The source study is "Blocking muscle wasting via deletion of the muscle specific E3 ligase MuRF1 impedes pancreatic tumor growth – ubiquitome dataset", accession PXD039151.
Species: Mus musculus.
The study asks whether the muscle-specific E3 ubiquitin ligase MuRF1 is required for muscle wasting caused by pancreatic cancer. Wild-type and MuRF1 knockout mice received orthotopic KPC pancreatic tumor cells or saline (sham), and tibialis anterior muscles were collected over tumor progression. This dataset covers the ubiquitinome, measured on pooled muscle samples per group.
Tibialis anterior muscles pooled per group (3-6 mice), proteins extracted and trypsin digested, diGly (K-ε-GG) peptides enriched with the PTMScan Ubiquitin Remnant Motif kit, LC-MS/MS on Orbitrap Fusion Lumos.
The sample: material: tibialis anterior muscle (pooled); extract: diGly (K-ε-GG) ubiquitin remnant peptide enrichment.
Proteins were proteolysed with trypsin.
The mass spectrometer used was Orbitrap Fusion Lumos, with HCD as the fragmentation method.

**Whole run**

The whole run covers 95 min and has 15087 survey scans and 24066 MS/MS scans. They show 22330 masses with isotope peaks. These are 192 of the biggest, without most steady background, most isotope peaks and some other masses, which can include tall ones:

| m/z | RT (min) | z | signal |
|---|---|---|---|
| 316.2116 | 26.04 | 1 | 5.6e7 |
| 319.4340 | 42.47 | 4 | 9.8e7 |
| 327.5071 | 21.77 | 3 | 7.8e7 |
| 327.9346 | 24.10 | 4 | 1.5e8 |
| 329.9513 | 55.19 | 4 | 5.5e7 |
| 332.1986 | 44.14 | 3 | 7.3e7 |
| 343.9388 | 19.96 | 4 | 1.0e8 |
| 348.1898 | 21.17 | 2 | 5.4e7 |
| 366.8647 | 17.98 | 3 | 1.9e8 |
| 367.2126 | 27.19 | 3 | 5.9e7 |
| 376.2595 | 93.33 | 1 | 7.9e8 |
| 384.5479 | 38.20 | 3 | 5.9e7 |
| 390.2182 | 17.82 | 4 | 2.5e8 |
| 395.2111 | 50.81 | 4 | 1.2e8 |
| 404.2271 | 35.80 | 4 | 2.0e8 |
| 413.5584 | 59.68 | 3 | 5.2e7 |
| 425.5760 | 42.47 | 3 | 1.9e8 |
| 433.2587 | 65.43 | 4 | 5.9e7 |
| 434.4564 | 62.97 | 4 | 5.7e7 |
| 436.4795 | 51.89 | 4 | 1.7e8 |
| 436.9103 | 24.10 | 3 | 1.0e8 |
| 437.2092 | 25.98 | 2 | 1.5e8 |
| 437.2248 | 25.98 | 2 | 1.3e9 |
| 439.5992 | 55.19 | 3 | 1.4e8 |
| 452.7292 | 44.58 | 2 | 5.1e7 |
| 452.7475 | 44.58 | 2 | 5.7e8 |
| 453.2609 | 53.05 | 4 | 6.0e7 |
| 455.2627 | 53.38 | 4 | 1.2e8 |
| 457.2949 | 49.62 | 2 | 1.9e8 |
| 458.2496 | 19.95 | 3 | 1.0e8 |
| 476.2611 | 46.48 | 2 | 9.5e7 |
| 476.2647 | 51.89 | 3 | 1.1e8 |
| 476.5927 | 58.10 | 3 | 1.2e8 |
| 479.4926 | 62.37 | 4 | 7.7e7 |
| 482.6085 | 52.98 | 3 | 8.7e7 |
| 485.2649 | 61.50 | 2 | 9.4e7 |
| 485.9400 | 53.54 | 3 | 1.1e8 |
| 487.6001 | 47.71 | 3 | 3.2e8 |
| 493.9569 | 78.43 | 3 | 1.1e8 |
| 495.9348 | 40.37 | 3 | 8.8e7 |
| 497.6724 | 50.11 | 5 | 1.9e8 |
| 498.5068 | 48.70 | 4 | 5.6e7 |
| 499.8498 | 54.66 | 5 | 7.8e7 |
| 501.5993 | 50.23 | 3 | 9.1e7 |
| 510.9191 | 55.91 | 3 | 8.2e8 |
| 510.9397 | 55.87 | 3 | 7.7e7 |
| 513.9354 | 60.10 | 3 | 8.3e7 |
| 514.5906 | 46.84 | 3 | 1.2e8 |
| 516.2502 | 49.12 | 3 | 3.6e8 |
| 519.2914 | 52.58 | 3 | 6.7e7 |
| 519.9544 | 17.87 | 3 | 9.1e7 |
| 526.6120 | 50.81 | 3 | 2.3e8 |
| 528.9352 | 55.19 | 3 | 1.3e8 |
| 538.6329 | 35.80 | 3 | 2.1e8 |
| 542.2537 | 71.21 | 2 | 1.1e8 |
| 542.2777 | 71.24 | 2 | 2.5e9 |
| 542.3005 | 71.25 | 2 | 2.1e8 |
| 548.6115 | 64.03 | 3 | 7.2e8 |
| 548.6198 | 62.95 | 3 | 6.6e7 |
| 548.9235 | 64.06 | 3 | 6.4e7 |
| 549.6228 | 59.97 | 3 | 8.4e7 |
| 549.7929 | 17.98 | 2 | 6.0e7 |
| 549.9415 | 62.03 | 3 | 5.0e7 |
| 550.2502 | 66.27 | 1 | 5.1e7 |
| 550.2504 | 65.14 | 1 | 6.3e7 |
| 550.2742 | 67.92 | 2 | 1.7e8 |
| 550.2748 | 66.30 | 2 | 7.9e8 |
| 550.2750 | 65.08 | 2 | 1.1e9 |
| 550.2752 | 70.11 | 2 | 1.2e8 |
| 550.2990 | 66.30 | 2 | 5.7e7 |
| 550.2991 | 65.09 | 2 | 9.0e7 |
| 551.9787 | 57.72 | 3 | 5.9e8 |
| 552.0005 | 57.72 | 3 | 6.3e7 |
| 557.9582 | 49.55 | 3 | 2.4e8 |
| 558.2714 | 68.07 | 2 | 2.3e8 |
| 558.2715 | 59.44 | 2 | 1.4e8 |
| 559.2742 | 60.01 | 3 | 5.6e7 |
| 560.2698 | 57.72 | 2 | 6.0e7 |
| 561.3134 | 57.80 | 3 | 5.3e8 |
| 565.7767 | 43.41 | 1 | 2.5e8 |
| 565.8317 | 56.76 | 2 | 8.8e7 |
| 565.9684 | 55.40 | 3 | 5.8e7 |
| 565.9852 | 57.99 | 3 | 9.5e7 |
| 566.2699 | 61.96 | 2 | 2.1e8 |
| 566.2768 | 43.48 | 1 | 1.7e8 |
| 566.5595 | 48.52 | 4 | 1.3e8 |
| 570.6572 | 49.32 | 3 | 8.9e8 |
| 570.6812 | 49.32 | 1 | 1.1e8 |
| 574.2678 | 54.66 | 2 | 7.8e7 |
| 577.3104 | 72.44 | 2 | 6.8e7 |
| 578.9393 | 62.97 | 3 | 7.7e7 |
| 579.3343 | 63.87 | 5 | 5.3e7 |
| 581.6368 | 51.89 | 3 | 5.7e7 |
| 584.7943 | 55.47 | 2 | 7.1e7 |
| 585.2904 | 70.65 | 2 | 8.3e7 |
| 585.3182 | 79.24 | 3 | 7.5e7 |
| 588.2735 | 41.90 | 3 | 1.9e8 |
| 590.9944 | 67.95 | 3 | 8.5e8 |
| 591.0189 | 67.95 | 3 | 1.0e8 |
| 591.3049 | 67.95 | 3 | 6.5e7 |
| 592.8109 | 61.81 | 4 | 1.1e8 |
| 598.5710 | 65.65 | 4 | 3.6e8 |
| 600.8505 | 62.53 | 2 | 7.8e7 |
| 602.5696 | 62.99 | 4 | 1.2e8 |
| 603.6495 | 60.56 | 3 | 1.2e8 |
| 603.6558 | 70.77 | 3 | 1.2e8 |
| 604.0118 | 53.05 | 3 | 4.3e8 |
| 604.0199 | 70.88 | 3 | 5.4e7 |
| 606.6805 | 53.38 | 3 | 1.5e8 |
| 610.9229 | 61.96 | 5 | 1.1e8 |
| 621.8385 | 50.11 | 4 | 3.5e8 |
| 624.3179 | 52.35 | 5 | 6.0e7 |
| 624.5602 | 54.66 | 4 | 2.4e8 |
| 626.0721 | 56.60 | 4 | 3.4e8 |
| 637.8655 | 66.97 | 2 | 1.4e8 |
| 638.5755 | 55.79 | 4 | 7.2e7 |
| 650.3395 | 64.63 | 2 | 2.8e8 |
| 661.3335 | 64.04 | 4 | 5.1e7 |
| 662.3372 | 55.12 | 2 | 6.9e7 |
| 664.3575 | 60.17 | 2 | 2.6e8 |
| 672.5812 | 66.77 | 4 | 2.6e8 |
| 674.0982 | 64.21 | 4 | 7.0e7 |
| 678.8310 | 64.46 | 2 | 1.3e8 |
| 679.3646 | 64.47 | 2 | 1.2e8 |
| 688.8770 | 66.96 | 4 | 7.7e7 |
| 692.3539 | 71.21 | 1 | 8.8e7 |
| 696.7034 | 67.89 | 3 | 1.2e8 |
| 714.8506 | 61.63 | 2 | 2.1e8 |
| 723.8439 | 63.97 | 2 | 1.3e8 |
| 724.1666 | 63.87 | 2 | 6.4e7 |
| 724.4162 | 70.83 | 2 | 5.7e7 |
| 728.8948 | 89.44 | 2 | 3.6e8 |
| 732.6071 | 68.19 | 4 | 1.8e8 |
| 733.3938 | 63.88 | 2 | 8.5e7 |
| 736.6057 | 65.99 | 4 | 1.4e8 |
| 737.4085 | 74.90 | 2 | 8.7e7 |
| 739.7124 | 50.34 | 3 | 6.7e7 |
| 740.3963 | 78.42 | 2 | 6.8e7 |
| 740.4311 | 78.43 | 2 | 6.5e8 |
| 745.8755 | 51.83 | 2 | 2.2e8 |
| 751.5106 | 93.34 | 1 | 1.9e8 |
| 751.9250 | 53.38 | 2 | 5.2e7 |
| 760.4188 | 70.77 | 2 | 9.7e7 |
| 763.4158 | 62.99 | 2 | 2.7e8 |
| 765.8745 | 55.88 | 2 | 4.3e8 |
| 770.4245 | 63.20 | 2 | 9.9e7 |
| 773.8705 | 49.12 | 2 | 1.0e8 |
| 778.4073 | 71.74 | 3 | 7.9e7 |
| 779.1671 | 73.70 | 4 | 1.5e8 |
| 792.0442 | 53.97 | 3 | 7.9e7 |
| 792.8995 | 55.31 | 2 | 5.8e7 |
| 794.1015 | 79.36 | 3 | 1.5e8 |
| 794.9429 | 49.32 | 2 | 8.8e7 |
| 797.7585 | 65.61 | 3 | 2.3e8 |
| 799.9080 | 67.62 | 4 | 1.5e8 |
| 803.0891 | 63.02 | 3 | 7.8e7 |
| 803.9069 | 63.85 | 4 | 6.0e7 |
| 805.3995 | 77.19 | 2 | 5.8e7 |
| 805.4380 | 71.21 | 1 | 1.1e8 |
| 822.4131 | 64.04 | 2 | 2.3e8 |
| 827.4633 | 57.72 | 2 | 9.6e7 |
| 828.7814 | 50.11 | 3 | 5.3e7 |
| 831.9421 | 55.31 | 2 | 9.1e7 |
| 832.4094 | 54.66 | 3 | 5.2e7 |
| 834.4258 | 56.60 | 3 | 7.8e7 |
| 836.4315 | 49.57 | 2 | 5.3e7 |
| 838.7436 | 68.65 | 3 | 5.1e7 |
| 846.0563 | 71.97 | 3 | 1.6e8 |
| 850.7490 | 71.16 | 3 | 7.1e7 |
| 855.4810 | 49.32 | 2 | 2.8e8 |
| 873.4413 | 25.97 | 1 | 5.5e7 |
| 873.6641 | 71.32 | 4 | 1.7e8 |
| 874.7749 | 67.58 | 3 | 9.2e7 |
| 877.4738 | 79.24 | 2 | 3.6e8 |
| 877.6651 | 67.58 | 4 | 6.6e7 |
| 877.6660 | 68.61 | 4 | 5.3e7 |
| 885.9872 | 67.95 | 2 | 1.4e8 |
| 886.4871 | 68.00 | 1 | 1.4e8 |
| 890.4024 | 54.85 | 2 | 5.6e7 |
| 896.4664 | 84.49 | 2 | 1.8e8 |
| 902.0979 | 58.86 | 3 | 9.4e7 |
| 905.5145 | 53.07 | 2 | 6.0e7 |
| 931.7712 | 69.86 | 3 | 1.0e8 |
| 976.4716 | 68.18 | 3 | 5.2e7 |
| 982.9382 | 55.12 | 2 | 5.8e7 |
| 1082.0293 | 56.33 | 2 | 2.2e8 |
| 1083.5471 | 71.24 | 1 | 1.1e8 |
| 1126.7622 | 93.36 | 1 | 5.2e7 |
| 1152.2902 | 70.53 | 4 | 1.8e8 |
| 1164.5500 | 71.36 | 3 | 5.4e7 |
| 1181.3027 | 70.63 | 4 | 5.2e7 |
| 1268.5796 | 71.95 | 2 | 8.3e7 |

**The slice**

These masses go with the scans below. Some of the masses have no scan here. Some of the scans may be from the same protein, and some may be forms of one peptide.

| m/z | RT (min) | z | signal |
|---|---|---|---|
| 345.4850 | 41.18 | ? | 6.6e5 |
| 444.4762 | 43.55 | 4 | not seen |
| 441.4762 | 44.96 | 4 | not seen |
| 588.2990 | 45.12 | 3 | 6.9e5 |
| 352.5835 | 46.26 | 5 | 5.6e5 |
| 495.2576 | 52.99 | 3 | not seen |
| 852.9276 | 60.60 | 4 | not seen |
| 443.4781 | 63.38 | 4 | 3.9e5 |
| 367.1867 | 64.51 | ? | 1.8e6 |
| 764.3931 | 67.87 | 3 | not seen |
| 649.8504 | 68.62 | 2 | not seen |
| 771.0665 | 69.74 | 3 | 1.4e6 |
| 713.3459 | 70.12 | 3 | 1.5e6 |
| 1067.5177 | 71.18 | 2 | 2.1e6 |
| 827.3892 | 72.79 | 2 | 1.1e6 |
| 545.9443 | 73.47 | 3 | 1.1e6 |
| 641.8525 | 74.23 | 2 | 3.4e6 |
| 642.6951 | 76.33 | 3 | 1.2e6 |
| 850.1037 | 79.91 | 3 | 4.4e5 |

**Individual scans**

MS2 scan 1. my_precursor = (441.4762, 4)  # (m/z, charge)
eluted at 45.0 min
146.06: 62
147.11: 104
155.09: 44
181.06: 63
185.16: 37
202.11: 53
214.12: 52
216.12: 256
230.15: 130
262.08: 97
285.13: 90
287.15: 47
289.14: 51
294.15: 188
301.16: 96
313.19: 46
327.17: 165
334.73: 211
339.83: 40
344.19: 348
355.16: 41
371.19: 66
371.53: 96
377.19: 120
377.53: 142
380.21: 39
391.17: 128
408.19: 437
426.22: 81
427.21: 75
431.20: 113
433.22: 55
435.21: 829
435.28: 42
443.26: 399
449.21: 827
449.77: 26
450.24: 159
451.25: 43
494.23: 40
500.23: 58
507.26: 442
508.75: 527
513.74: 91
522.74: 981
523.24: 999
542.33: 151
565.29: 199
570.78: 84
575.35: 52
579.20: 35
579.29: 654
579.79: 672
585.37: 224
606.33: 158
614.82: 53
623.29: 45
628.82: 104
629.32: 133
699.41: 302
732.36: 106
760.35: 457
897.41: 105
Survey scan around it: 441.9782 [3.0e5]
Candidate: FREW(kyn)HHFLVVNM(ox)K (0.90)
Assignments: y1 147.11, y2 294.15, y3 408.19, y4 507.26, y5 606.33, b3 433.22, b4 623.29, b5 760.35, b6 897.41, b6^2+ 449.21, b7^2+ 522.74, b8^2+ 579.29, b9^2+ 628.82, y2-CH4SO 230.15, y3-CH4SO 344.19, y3-NH3 391.17, y4-CH4SO 443.26, y5-CH4SO 542.33, b2-NH3 287.15, b7-H2O^2+ 513.74, a5 732.36, internal VVN 313.19, b7^2+ isotope 523.24, b8^2+ isotope 579.79, b9^2+ isotope 629.32

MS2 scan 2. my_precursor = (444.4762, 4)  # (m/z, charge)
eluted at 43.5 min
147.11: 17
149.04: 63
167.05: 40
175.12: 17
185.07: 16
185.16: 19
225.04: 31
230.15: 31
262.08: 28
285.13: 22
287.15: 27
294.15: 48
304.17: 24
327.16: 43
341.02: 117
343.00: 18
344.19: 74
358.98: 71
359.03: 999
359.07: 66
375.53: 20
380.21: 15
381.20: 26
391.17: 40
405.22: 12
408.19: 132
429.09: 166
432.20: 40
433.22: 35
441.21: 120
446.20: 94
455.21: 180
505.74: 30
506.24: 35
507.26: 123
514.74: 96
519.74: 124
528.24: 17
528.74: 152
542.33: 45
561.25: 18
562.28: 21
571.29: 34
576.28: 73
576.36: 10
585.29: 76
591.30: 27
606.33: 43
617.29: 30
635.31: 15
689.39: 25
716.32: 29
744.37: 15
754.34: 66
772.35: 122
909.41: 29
Compared with scan 1, this peptide measures about 12.00 Da heavier. Recurring here: scan 1's b3, y1, y2, y3, y4 and y5. Shifted by that mass, divided by the ion's charge: scan 1's b5 to 772.35, b6 to 909.41, b6^2+ to 455.21, b7^2+ to 528.74, b8^2+ to 585.29.
Candidate: FREW(ox)HHFLVVNM(ox)K (0.65); alternatively FREWH(ox)HFLVVNM(ox)K (0.05)
Assignments under the best match: y1 147.11, y2 294.15, y3 408.19, y4 507.26, y5 606.33, b2 304.17, b3 433.22, b5 772.35, b6 909.41, b6^2+ 455.21, b7^2+ 528.74, b8^2+ 585.29, y2-CH4SO 230.15, y3-CH4SO 344.19, y3-NH3 391.17, y5-CH4SO 542.33, y9-NH3^2+ 562.28, b2-NH3 287.15, b4-H2O 617.29, b5-H2O 754.34, b6-H2O^2+ 446.20, b7-H2O^2+ 519.74, b8-H2O^2+ 576.28, a3 405.22

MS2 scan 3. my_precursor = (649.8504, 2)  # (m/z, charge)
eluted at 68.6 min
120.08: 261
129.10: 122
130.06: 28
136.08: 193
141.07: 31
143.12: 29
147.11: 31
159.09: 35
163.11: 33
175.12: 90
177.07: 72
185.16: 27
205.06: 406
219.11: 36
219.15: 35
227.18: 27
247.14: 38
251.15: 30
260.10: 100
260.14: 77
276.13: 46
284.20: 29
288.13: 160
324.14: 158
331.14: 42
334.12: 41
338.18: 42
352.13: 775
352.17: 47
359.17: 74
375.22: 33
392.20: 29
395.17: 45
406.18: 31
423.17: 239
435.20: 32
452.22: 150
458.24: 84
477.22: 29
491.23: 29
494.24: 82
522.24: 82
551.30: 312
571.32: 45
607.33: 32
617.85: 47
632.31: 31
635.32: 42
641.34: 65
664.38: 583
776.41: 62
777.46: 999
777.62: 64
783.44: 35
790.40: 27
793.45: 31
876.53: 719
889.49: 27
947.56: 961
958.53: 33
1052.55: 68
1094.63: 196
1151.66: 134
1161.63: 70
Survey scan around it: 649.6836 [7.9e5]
Candidate: M(ox)GFAVLLVNYR (0.99)
Assignments: y1 175.12, y2 338.18, y3 452.22, y4 551.30, y5 664.38, y6 777.46, y7 876.53, y8 947.56, y9 1094.63, y10 1151.66, b2 205.06, b3 352.13, b4 423.17, b5 522.24, b6 635.32, y3-NH3 435.20, b2-CH4SO 141.07, b3-CH4SO 288.13, b3-H2O 334.12, b4-CH4SO 359.17, b5-CH4SO 458.24, b6-CH4SO 571.32, a2 177.07, a3 324.14, a4 395.17, a5 494.24, a6 607.33, precursor-CH4SO^2+ 617.85, precursor-NH3^2+ 641.34, internal FA 219.11, internal LL 227.18, internal GFA 276.13, internal AVL 284.20, Imm-F 120.08, Imm-Y 136.08

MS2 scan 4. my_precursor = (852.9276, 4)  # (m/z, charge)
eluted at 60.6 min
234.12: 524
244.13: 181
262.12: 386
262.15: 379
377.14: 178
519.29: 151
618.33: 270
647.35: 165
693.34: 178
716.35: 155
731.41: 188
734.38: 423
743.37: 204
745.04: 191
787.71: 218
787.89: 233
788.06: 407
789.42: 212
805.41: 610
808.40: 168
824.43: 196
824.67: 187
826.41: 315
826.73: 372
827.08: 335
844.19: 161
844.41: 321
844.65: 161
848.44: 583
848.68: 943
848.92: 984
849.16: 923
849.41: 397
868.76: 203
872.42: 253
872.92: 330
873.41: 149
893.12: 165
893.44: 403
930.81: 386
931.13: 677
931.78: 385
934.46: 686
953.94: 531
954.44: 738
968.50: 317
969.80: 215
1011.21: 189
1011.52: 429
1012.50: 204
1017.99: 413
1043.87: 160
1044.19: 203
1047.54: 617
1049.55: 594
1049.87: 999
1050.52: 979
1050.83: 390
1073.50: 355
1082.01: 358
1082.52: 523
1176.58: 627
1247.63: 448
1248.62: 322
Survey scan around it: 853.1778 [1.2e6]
Candidate: not identified

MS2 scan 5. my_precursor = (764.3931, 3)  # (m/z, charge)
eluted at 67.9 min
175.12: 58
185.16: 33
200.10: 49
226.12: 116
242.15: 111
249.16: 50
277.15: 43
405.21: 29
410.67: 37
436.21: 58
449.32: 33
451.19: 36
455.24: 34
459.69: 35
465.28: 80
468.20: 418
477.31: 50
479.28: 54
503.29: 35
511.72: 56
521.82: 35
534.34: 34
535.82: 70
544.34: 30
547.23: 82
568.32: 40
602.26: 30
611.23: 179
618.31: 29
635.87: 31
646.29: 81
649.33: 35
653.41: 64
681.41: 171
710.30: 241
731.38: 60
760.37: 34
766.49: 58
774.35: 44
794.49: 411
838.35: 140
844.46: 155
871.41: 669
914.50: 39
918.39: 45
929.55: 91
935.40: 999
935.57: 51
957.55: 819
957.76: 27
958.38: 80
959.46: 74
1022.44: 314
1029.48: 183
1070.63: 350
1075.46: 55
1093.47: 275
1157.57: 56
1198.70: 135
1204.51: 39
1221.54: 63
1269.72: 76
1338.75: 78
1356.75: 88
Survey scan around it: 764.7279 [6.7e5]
Candidate: LLLHGFIYLQASPQVC(cam)M(ox)ER (0.99)
Assignments: y1 175.12, y3 451.19, y4 611.23, y5 710.30, y6 838.35, y7 935.40, y7^2+ 468.20, y8 1022.44, y8^2+ 511.72, y9 1093.47, y9^2+ 547.23, y10 1221.54, b4 477.31, b5 534.34, b6 681.41, b7 794.49, b8 957.55, b8^2+ 479.28, b9 1070.63, b9^2+ 535.82, b10 1198.70, b11 1269.72, b12 1356.75, y5-CH4SO 646.29, y6-CH4SO 774.35, y6-H2O^2+ 410.67, y7-CH4SO 871.41, y7-NH3 918.39, y7-CH4SO^2+ 436.21, y7-NH3^2+ 459.69, y9-H2O 1075.46, y10-NH3 1204.51, y10-H2O^2+ 602.26, b12-H2O 1338.75, a4 449.32, a6 653.41, a7 766.49, a8 929.55, internal QA 200.10, internal PQ 226.12, internal LQ 242.15, internal IY-CO 249.16, internal IY 277.15, internal YLQ 405.21, internal LHGF 455.24

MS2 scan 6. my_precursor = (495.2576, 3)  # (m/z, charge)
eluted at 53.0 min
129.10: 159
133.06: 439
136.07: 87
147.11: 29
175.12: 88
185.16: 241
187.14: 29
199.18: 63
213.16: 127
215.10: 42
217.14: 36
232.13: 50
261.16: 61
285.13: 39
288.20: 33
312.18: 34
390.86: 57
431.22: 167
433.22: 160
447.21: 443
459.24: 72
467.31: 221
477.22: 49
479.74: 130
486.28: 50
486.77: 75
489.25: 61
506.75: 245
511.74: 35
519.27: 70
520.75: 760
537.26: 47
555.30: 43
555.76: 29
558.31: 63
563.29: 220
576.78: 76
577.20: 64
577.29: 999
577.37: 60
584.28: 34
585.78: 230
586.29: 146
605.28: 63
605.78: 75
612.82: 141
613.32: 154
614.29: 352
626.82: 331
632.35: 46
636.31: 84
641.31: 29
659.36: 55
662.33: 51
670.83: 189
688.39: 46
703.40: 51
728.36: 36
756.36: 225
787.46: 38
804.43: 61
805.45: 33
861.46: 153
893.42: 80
Candidate: FREWHHFLVVN (0.99)
Assignments: y1 133.06, y2 232.13, b3 433.22, b5 756.36, b6 893.42, b6^2+ 447.21, b7^2+ 520.75, b8^2+ 577.29, b9^2+ 626.82, y2-NH3 215.10, b7-H2O^2+ 511.74, a5 728.36, precursor-H2O^3+ 489.25, internal LV-CO 185.16, internal LV 213.16, internal HF 285.13

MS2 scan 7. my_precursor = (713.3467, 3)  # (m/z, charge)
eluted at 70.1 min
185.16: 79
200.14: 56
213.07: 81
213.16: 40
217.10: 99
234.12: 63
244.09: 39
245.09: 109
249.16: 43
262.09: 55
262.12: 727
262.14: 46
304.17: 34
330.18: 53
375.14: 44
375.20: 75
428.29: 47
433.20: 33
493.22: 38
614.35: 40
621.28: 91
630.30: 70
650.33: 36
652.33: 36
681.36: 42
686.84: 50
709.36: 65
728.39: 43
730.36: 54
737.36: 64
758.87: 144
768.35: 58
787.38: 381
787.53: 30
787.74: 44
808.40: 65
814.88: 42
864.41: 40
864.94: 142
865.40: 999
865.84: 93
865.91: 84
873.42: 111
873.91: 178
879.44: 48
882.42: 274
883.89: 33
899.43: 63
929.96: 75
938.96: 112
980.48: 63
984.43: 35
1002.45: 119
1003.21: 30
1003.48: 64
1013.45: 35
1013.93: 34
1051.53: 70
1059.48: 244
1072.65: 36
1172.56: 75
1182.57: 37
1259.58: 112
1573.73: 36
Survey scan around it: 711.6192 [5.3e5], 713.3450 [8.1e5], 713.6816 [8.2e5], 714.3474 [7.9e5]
Candidate: FNIW(kyn)GGSLSLGHPFGATGC(cam)R (0.90)
Assignments: y4 493.22, y6 621.28, y7 768.35, y8 865.40, y8^2+ 433.20, y9 1002.45, y10 1059.48, y11 1172.56, y12 1259.58, y12^2+ 630.30, y13^2+ 686.84, y14^2+ 730.36, y15^2+ 758.87, y16 1573.73, y16^2+ 787.38, y17^2+ 882.42, y18^2+ 938.96, b2 262.12, b3 375.20, b8 879.44, y9-H2O 984.43, y17-H2O^2+ 873.42, y17-NH3^2+ 873.91, y18-H2O^2+ 929.96, b2-NH3 245.09, b16-NH3^2+ 814.88, b17-H2O^2+ 864.94, a2 234.12, internal IW(kyn) 304.17

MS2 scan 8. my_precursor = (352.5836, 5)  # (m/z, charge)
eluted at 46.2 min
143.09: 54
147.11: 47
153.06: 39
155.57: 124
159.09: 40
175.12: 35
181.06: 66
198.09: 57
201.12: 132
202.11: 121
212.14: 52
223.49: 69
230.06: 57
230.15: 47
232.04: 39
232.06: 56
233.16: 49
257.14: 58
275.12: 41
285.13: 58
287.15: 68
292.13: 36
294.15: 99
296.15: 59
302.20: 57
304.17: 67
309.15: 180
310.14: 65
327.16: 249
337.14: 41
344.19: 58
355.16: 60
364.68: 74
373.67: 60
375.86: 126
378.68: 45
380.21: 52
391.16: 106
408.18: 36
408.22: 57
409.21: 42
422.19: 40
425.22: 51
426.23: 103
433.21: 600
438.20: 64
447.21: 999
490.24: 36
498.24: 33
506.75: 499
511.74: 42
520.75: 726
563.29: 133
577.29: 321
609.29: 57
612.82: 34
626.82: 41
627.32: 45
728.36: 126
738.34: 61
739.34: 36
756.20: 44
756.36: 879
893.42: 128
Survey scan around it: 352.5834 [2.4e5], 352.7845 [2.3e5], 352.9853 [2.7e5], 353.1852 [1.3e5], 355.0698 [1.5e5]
Against scan 1, this peptide measures about 3.99 Da lighter. The peaks in common include scan 1's b3, y1, y2 and y3. Shifted by that mass, divided by the ion's charge: scan 1's b5 to 756.36, b6 to 893.42, b6^2+ to 447.21, b7^2+ to 520.75, b8^2+ to 577.29.
Candidate: FREWHHFLVVNM(ox)K (0.99)
Assignments: y1 147.11, y2 294.15, y3 408.18, y11^2+ 728.36, b2 304.17, b3 433.21, b5 756.36, b5^2+ 378.68, b6 893.42, b6^2+ 447.21, b7^2+ 520.75, b8^2+ 577.29, b9^2+ 626.82, y2-CH4SO 230.15, y3-CH4SO 344.19, y3-NH3 391.16, b2-NH3 287.15, b5-H2O 738.34, b5-NH3 739.34, b6-H2O^2+ 438.20, b7-H2O^2+ 511.74, internal HF-CO 257.14, internal HH 275.12, internal HF 285.13, internal HHF 422.19, internal REWH 609.29, Imm-W 159.09, b9^2+ isotope 627.32

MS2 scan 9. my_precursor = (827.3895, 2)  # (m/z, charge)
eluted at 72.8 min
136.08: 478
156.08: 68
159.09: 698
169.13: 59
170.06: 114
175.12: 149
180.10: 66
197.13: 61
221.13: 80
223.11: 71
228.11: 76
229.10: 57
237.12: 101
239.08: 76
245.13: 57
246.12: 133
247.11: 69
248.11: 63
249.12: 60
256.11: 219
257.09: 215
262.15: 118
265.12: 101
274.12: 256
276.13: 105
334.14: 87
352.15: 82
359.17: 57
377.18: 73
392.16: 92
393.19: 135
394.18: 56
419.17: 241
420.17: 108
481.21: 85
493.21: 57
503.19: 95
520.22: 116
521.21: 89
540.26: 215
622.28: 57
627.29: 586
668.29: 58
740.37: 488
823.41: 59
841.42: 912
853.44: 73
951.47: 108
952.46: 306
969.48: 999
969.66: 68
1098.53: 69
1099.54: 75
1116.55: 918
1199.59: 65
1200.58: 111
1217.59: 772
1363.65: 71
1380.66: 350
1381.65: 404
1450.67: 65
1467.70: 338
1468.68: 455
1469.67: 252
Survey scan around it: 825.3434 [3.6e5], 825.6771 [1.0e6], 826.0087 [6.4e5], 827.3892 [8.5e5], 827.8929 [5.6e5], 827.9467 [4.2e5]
Candidate: WSYTFQTLSFMSR (0.99)
Assignments: y1 175.12, y2 262.15, y3 393.19, y4 540.26, y5 627.29, y6 740.37, y7 841.42, y8 969.48, y9 1116.55, y10 1217.59, y11 1380.66, y12 1467.70, b2 274.12, y2-NH3 245.13, y7-H2O 823.41, y8-H2O 951.47, y8-NH3 952.46, y9-H2O 1098.53, y9-NH3 1099.54, y10-H2O 1199.59, y10-NH3 1200.58, y11-NH3 1363.65, y12-NH3 1450.67, b2-H2O 256.11, b3-H2O 419.17, b4-H2O 520.22, a2 246.12, internal TF-CO 221.13, internal YT-CO 237.12, internal YT-H2O 247.11, internal TF 249.12, internal YT 265.12, internal FQ 276.13, internal SYT-H2O 334.14, internal SYT 352.15, Imm-Y 136.08, Imm-W 159.09, y11 isotope 1381.65

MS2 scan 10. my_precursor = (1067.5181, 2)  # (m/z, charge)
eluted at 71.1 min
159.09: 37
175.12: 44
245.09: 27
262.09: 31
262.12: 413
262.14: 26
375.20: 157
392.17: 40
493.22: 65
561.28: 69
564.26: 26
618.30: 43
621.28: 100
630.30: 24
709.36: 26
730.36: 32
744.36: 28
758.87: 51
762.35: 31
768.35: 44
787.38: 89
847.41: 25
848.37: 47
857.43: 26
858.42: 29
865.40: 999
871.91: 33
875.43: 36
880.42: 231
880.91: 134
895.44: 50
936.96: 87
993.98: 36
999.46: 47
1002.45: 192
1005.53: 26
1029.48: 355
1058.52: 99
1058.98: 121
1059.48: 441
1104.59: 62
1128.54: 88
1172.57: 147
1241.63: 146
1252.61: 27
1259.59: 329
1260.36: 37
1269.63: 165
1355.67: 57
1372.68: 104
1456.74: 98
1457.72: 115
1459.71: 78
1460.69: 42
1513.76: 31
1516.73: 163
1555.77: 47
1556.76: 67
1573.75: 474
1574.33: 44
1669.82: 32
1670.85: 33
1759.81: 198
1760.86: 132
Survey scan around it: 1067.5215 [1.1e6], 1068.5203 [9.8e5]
Relative to scan 7, the neutral mass is about 4.00 Da lighter. The peaks in common include that scan's y10, y11, y12, y12^2+, y14^2+, y15^2+, y16 and y16^2+. Shifted by that mass, divided by the ion's charge: that scan's b8 to 875.43, y17^2+ to 880.42, y18^2+ to 936.96.
Candidate: FNIWGGSLSLGHPFGATGC(cam)R (0.99)
Assignments: y1 175.12, y3 392.17, y4 493.22, y5 564.26, y6 621.28, y7 768.35, y8 865.40, y9 1002.45, y10 1059.48, y11 1172.57, y12 1259.59, y12^2+ 630.30, y13 1372.68, y14 1459.71, y14^2+ 730.36, y15 1516.73, y15^2+ 758.87, y16 1573.75, y16^2+ 787.38, y17 1759.81, y17^2+ 880.42, y18^2+ 936.96, y19^2+ 993.98, b2 262.12, b3 375.20, b4 561.28, b5 618.30, b7 762.35, b8 875.43, b12 1269.63, b14 1513.76, y8-NH3 848.37, y13-NH3 1355.67, y17-NH3^2+ 871.91, b2-NH3 245.09, b7-H2O 744.36, b8-H2O 857.43, b8-NH3 858.42, b12-NH3 1252.61, precursor-H2O^2+ 1058.52, Imm-W 159.09

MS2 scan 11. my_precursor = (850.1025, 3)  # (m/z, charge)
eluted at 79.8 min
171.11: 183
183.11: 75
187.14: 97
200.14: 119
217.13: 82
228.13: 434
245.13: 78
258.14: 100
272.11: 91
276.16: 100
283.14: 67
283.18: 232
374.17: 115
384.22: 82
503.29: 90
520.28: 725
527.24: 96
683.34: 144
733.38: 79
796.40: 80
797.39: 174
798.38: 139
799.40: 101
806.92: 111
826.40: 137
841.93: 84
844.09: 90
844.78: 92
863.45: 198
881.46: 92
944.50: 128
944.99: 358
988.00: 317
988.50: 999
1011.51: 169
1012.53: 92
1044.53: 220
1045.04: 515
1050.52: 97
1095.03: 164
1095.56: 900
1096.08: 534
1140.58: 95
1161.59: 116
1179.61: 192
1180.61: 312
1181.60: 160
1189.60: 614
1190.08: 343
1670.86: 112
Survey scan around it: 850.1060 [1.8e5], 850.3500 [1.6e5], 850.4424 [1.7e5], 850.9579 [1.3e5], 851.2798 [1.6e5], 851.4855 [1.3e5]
Candidate: no peptide assigned

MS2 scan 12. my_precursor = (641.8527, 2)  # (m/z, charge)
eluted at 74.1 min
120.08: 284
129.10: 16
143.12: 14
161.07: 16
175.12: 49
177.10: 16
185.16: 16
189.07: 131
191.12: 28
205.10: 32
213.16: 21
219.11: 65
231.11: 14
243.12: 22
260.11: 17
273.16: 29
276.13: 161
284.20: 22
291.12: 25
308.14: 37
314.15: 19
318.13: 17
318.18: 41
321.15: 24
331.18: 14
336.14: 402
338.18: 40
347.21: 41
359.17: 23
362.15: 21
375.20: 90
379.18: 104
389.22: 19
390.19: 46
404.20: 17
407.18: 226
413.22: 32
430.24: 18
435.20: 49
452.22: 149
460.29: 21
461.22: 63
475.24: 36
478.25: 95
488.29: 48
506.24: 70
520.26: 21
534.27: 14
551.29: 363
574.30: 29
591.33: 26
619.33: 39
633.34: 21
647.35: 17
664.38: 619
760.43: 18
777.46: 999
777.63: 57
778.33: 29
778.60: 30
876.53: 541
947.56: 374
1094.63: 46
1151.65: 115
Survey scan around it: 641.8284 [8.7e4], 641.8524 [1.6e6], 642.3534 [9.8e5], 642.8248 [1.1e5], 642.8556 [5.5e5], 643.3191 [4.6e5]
Relative to scan 3, the neutral mass is about 16.00 Da lighter. Shared peaks include that scan's y3, y4, y5, y6, y7, y8, y9 and y10. Moved by the same mass: that scan's b2 to 189.07, b3 to 336.14, b4 to 407.18, b5 to 506.24, b6 to 619.33.
Candidate: MGFAVLLVNYR (0.99)
Assignments: y1 175.12, y2 338.18, y3 452.22, y4 551.29, y5 664.38, y6 777.46, y7 876.53, y8 947.56, y9 1094.63, y10 1151.65, b2 189.07, b3 336.14, b4 407.18, b5 506.24, b6 619.33, y2-NH3 321.15, y3-NH3 435.20, y4-NH3 534.27, y5-NH3 647.35, y6-NH3 760.43, b3-H2O 318.13, a2 161.07, a3 308.14, a4 379.18, a5 478.25, a6 591.33, precursor-NH3^2+ 633.34, internal GF-CO 177.10, internal VL-CO 185.16, internal FA-CO 191.12, internal GF 205.10, internal VL 213.16, internal FA 219.11, internal GFA 276.13, internal AVL 284.20, internal FAV 318.18, internal GFAV 375.20, Imm-F 120.08

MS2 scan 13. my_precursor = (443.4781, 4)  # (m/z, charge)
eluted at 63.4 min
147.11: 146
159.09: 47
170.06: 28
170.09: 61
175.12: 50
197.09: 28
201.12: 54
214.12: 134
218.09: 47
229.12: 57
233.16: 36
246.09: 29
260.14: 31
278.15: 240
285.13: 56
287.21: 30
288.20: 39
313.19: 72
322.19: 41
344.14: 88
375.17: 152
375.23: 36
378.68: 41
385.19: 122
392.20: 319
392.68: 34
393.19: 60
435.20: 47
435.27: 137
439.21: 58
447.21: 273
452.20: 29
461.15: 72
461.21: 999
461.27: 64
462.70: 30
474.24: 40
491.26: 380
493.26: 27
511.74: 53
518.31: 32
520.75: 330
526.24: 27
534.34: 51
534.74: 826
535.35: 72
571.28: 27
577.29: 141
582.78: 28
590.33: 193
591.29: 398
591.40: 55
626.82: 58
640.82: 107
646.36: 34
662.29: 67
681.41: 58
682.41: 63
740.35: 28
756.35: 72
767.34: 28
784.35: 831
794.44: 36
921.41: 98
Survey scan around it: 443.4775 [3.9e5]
Candidate: (fo)-FREWHHFLVVNMK (0.60)
Assignments: y1 147.11, y2 278.15, y3 392.20, y4 491.26, y5 590.33, b5 784.35, b5^2+ 392.68, b6 921.41, b7^2+ 534.74, b8^2+ 591.29, b9^2+ 640.82, y2-H2O 260.14, y3-NH3 375.17, y4-NH3 474.24, b6-H2O^2+ 452.20, b7-NH3^2+ 526.24, a5 756.35, internal VN 214.12, internal NM-CO 218.09, internal NM 246.09, internal HF 285.13, internal VVN 313.19, Imm-W 159.09

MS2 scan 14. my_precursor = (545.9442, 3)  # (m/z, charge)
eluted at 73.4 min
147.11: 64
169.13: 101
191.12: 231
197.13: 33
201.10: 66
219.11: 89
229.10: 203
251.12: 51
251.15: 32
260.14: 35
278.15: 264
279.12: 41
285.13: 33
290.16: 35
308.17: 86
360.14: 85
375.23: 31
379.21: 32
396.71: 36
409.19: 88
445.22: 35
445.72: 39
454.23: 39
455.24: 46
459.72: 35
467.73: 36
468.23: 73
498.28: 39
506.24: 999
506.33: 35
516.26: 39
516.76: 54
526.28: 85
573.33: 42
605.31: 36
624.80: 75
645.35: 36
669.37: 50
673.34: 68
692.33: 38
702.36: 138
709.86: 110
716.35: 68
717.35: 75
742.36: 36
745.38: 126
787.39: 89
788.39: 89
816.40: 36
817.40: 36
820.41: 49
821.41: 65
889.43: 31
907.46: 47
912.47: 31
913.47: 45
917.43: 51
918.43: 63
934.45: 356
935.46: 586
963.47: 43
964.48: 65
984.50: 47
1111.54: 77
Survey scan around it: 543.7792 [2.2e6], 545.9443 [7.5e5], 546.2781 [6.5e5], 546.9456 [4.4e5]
Candidate: FAGLHFFNPVPMMK (0.99)
Assignments: y1 147.11, y2 278.15, y3 409.19, y4 506.24, y5 605.31, y6 702.36, y7 816.40, y8 963.47, y11^3+ 454.23, b2 219.11, b5 526.28, b6 673.34, b7 820.41, b8 934.45, b8^2+ 467.73, b9^2+ 516.26, y2-H2O 260.14, b2-H2O 201.10, b8-NH3 917.43, a2 191.12, a5 498.28, a6 645.35, internal PV-CO 169.13, internal PV 197.13, internal PM 229.10, internal LH 251.15, internal HF 285.13, internal GLH 308.17, internal PMM 360.14, internal AGLH 379.21, internal GLHF 455.24, y7 isotope 817.40

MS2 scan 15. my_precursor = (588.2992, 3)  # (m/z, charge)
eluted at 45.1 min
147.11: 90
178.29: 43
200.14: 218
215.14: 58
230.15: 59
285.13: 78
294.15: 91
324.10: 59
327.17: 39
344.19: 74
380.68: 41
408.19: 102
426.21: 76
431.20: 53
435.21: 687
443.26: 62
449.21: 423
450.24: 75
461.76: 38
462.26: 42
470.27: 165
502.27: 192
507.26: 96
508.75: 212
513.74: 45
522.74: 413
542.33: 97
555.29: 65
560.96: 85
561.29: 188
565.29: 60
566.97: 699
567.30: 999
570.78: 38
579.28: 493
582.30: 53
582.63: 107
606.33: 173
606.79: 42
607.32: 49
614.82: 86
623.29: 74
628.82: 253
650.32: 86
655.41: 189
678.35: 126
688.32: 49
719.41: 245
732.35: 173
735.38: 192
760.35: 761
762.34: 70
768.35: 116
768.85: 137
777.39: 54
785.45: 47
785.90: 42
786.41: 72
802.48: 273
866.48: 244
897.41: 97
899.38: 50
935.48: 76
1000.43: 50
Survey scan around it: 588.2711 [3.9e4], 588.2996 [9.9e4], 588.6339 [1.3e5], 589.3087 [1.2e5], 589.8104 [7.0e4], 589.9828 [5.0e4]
Same neutral mass as scan 1, at another charge and at about the same time. The peaks in common include that scan's b7^2+, b8^2+, b9^2+, y1, y2, y3, y4 and y5.
Candidate: FREW(kyn)HHFLVVNM(ox)K (0.85)
Assignments: y1 147.11, y2 294.15, y3 408.19, y4 507.26, y5 606.33, y6 719.41, y7 866.48, y8^2+ 502.27, b4 623.29, b5 760.35, b5^2+ 380.68, b6 897.41, b6^2+ 449.21, b7^2+ 522.74, b8^2+ 579.28, b9^2+ 628.82, b10^2+ 678.35, b11^2+ 735.38, y2-CH4SO 230.15, y3-CH4SO 344.19, y4-CH4SO 443.26, y5-CH4SO 542.33, y6-CH4SO 655.41, y7-CH4SO 802.48, y8-CH4SO^2+ 470.27, b7-H2O^2+ 513.74, a5 732.35, precursor-CH4SO^3+ 566.97, precursor-H2O^3+ 582.30, precursor-NH3^3+ 582.63, internal HF 285.13, precursor-CH4SO^3+ isotope 567.30

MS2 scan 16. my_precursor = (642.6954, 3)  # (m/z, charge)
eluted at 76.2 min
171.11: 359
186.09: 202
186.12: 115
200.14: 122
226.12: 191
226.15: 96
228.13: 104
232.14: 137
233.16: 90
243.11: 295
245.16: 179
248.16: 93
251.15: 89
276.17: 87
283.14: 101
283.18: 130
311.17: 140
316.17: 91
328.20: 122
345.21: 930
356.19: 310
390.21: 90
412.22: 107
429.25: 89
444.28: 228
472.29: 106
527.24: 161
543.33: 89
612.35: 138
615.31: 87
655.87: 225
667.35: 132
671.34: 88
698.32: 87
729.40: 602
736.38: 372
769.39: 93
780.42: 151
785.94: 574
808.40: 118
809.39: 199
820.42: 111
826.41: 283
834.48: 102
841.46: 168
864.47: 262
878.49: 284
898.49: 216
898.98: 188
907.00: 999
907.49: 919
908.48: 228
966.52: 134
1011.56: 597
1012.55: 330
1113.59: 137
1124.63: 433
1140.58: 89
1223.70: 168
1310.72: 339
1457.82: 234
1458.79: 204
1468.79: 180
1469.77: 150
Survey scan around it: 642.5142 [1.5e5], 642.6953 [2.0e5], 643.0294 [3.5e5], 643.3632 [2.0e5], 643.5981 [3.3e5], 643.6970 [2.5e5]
Candidate: LGGQLFSVIFKYEVPTK (0.99)
Assignments: y2 248.16, y3 345.21, y4 444.28, y6 736.38, y7 864.47, y8 1011.56, y9 1124.63, y10 1223.70, y10^2+ 612.35, y11 1310.72, y11^2+ 655.87, y12^2+ 729.40, y13^2+ 785.94, y15^2+ 878.49, y16^2+ 907.00, b2 171.11, b3 228.13, b4 356.19, y14-NH3^2+ 841.46, a3 200.14, a4 328.20, internal GQ 186.09, internal GGQ 243.11, internal FK 276.17

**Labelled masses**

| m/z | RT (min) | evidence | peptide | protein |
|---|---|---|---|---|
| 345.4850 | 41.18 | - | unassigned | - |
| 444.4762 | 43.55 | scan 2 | FREW(ox)HHFLVVNM(ox)K (uncertain) | Pebp1, if the peptide is right |
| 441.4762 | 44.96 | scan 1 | FREW(kyn)HHFLVVNM(ox)K | Pebp1 |
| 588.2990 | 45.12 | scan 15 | FREW(kyn)HHFLVVNM(ox)K | Pebp1 |
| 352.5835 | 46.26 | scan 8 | FREWHHFLVVNM(ox)K | Pebp1 |
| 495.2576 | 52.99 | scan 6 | FREWHHFLVVN | Pebp1 |
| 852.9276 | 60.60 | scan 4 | unassigned | - |
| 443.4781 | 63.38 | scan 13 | (fo)-FREWHHFLVVNMK (uncertain) | Pebp1, if the peptide is right |
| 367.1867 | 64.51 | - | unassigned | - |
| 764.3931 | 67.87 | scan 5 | LLLHGFIYLQASPQVC(cam)M(ox)ER | Dguok |
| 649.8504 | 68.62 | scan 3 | M(ox)GFAVLLVNYR | Apeh |
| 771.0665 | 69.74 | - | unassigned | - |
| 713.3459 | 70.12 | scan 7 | FNIW(kyn)GGSLSLGHPFGATGC(cam)R | Hadhb |
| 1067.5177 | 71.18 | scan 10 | FNIWGGSLSLGHPFGATGC(cam)R | Hadhb |
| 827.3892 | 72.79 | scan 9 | WSYTFQTLSFMSR | Dguok |
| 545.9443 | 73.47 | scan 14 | FAGLHFFNPVPMMK | Hadh |
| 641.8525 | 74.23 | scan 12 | MGFAVLLVNYR | Apeh |
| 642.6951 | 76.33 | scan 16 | LGGQLFSVIFKYEVPTK | Pank4 |
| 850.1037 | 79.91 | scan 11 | unassigned | - |

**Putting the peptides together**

- Scans 1, 6, 8 and 15: 2 peptides of Phosphatidylethanolamine-binding protein 1 (Pebp1, P70296). These scans cover residues 81-93 of its 187 residues. Scans 2 and 13 may belong here too.
- Scans 5 and 9: 2 peptides of Deoxyguanosine kinase, mitochondrial (Dguok, Q9QX60). These scans cover residues 106-118 and 184-202 of its 277 residues.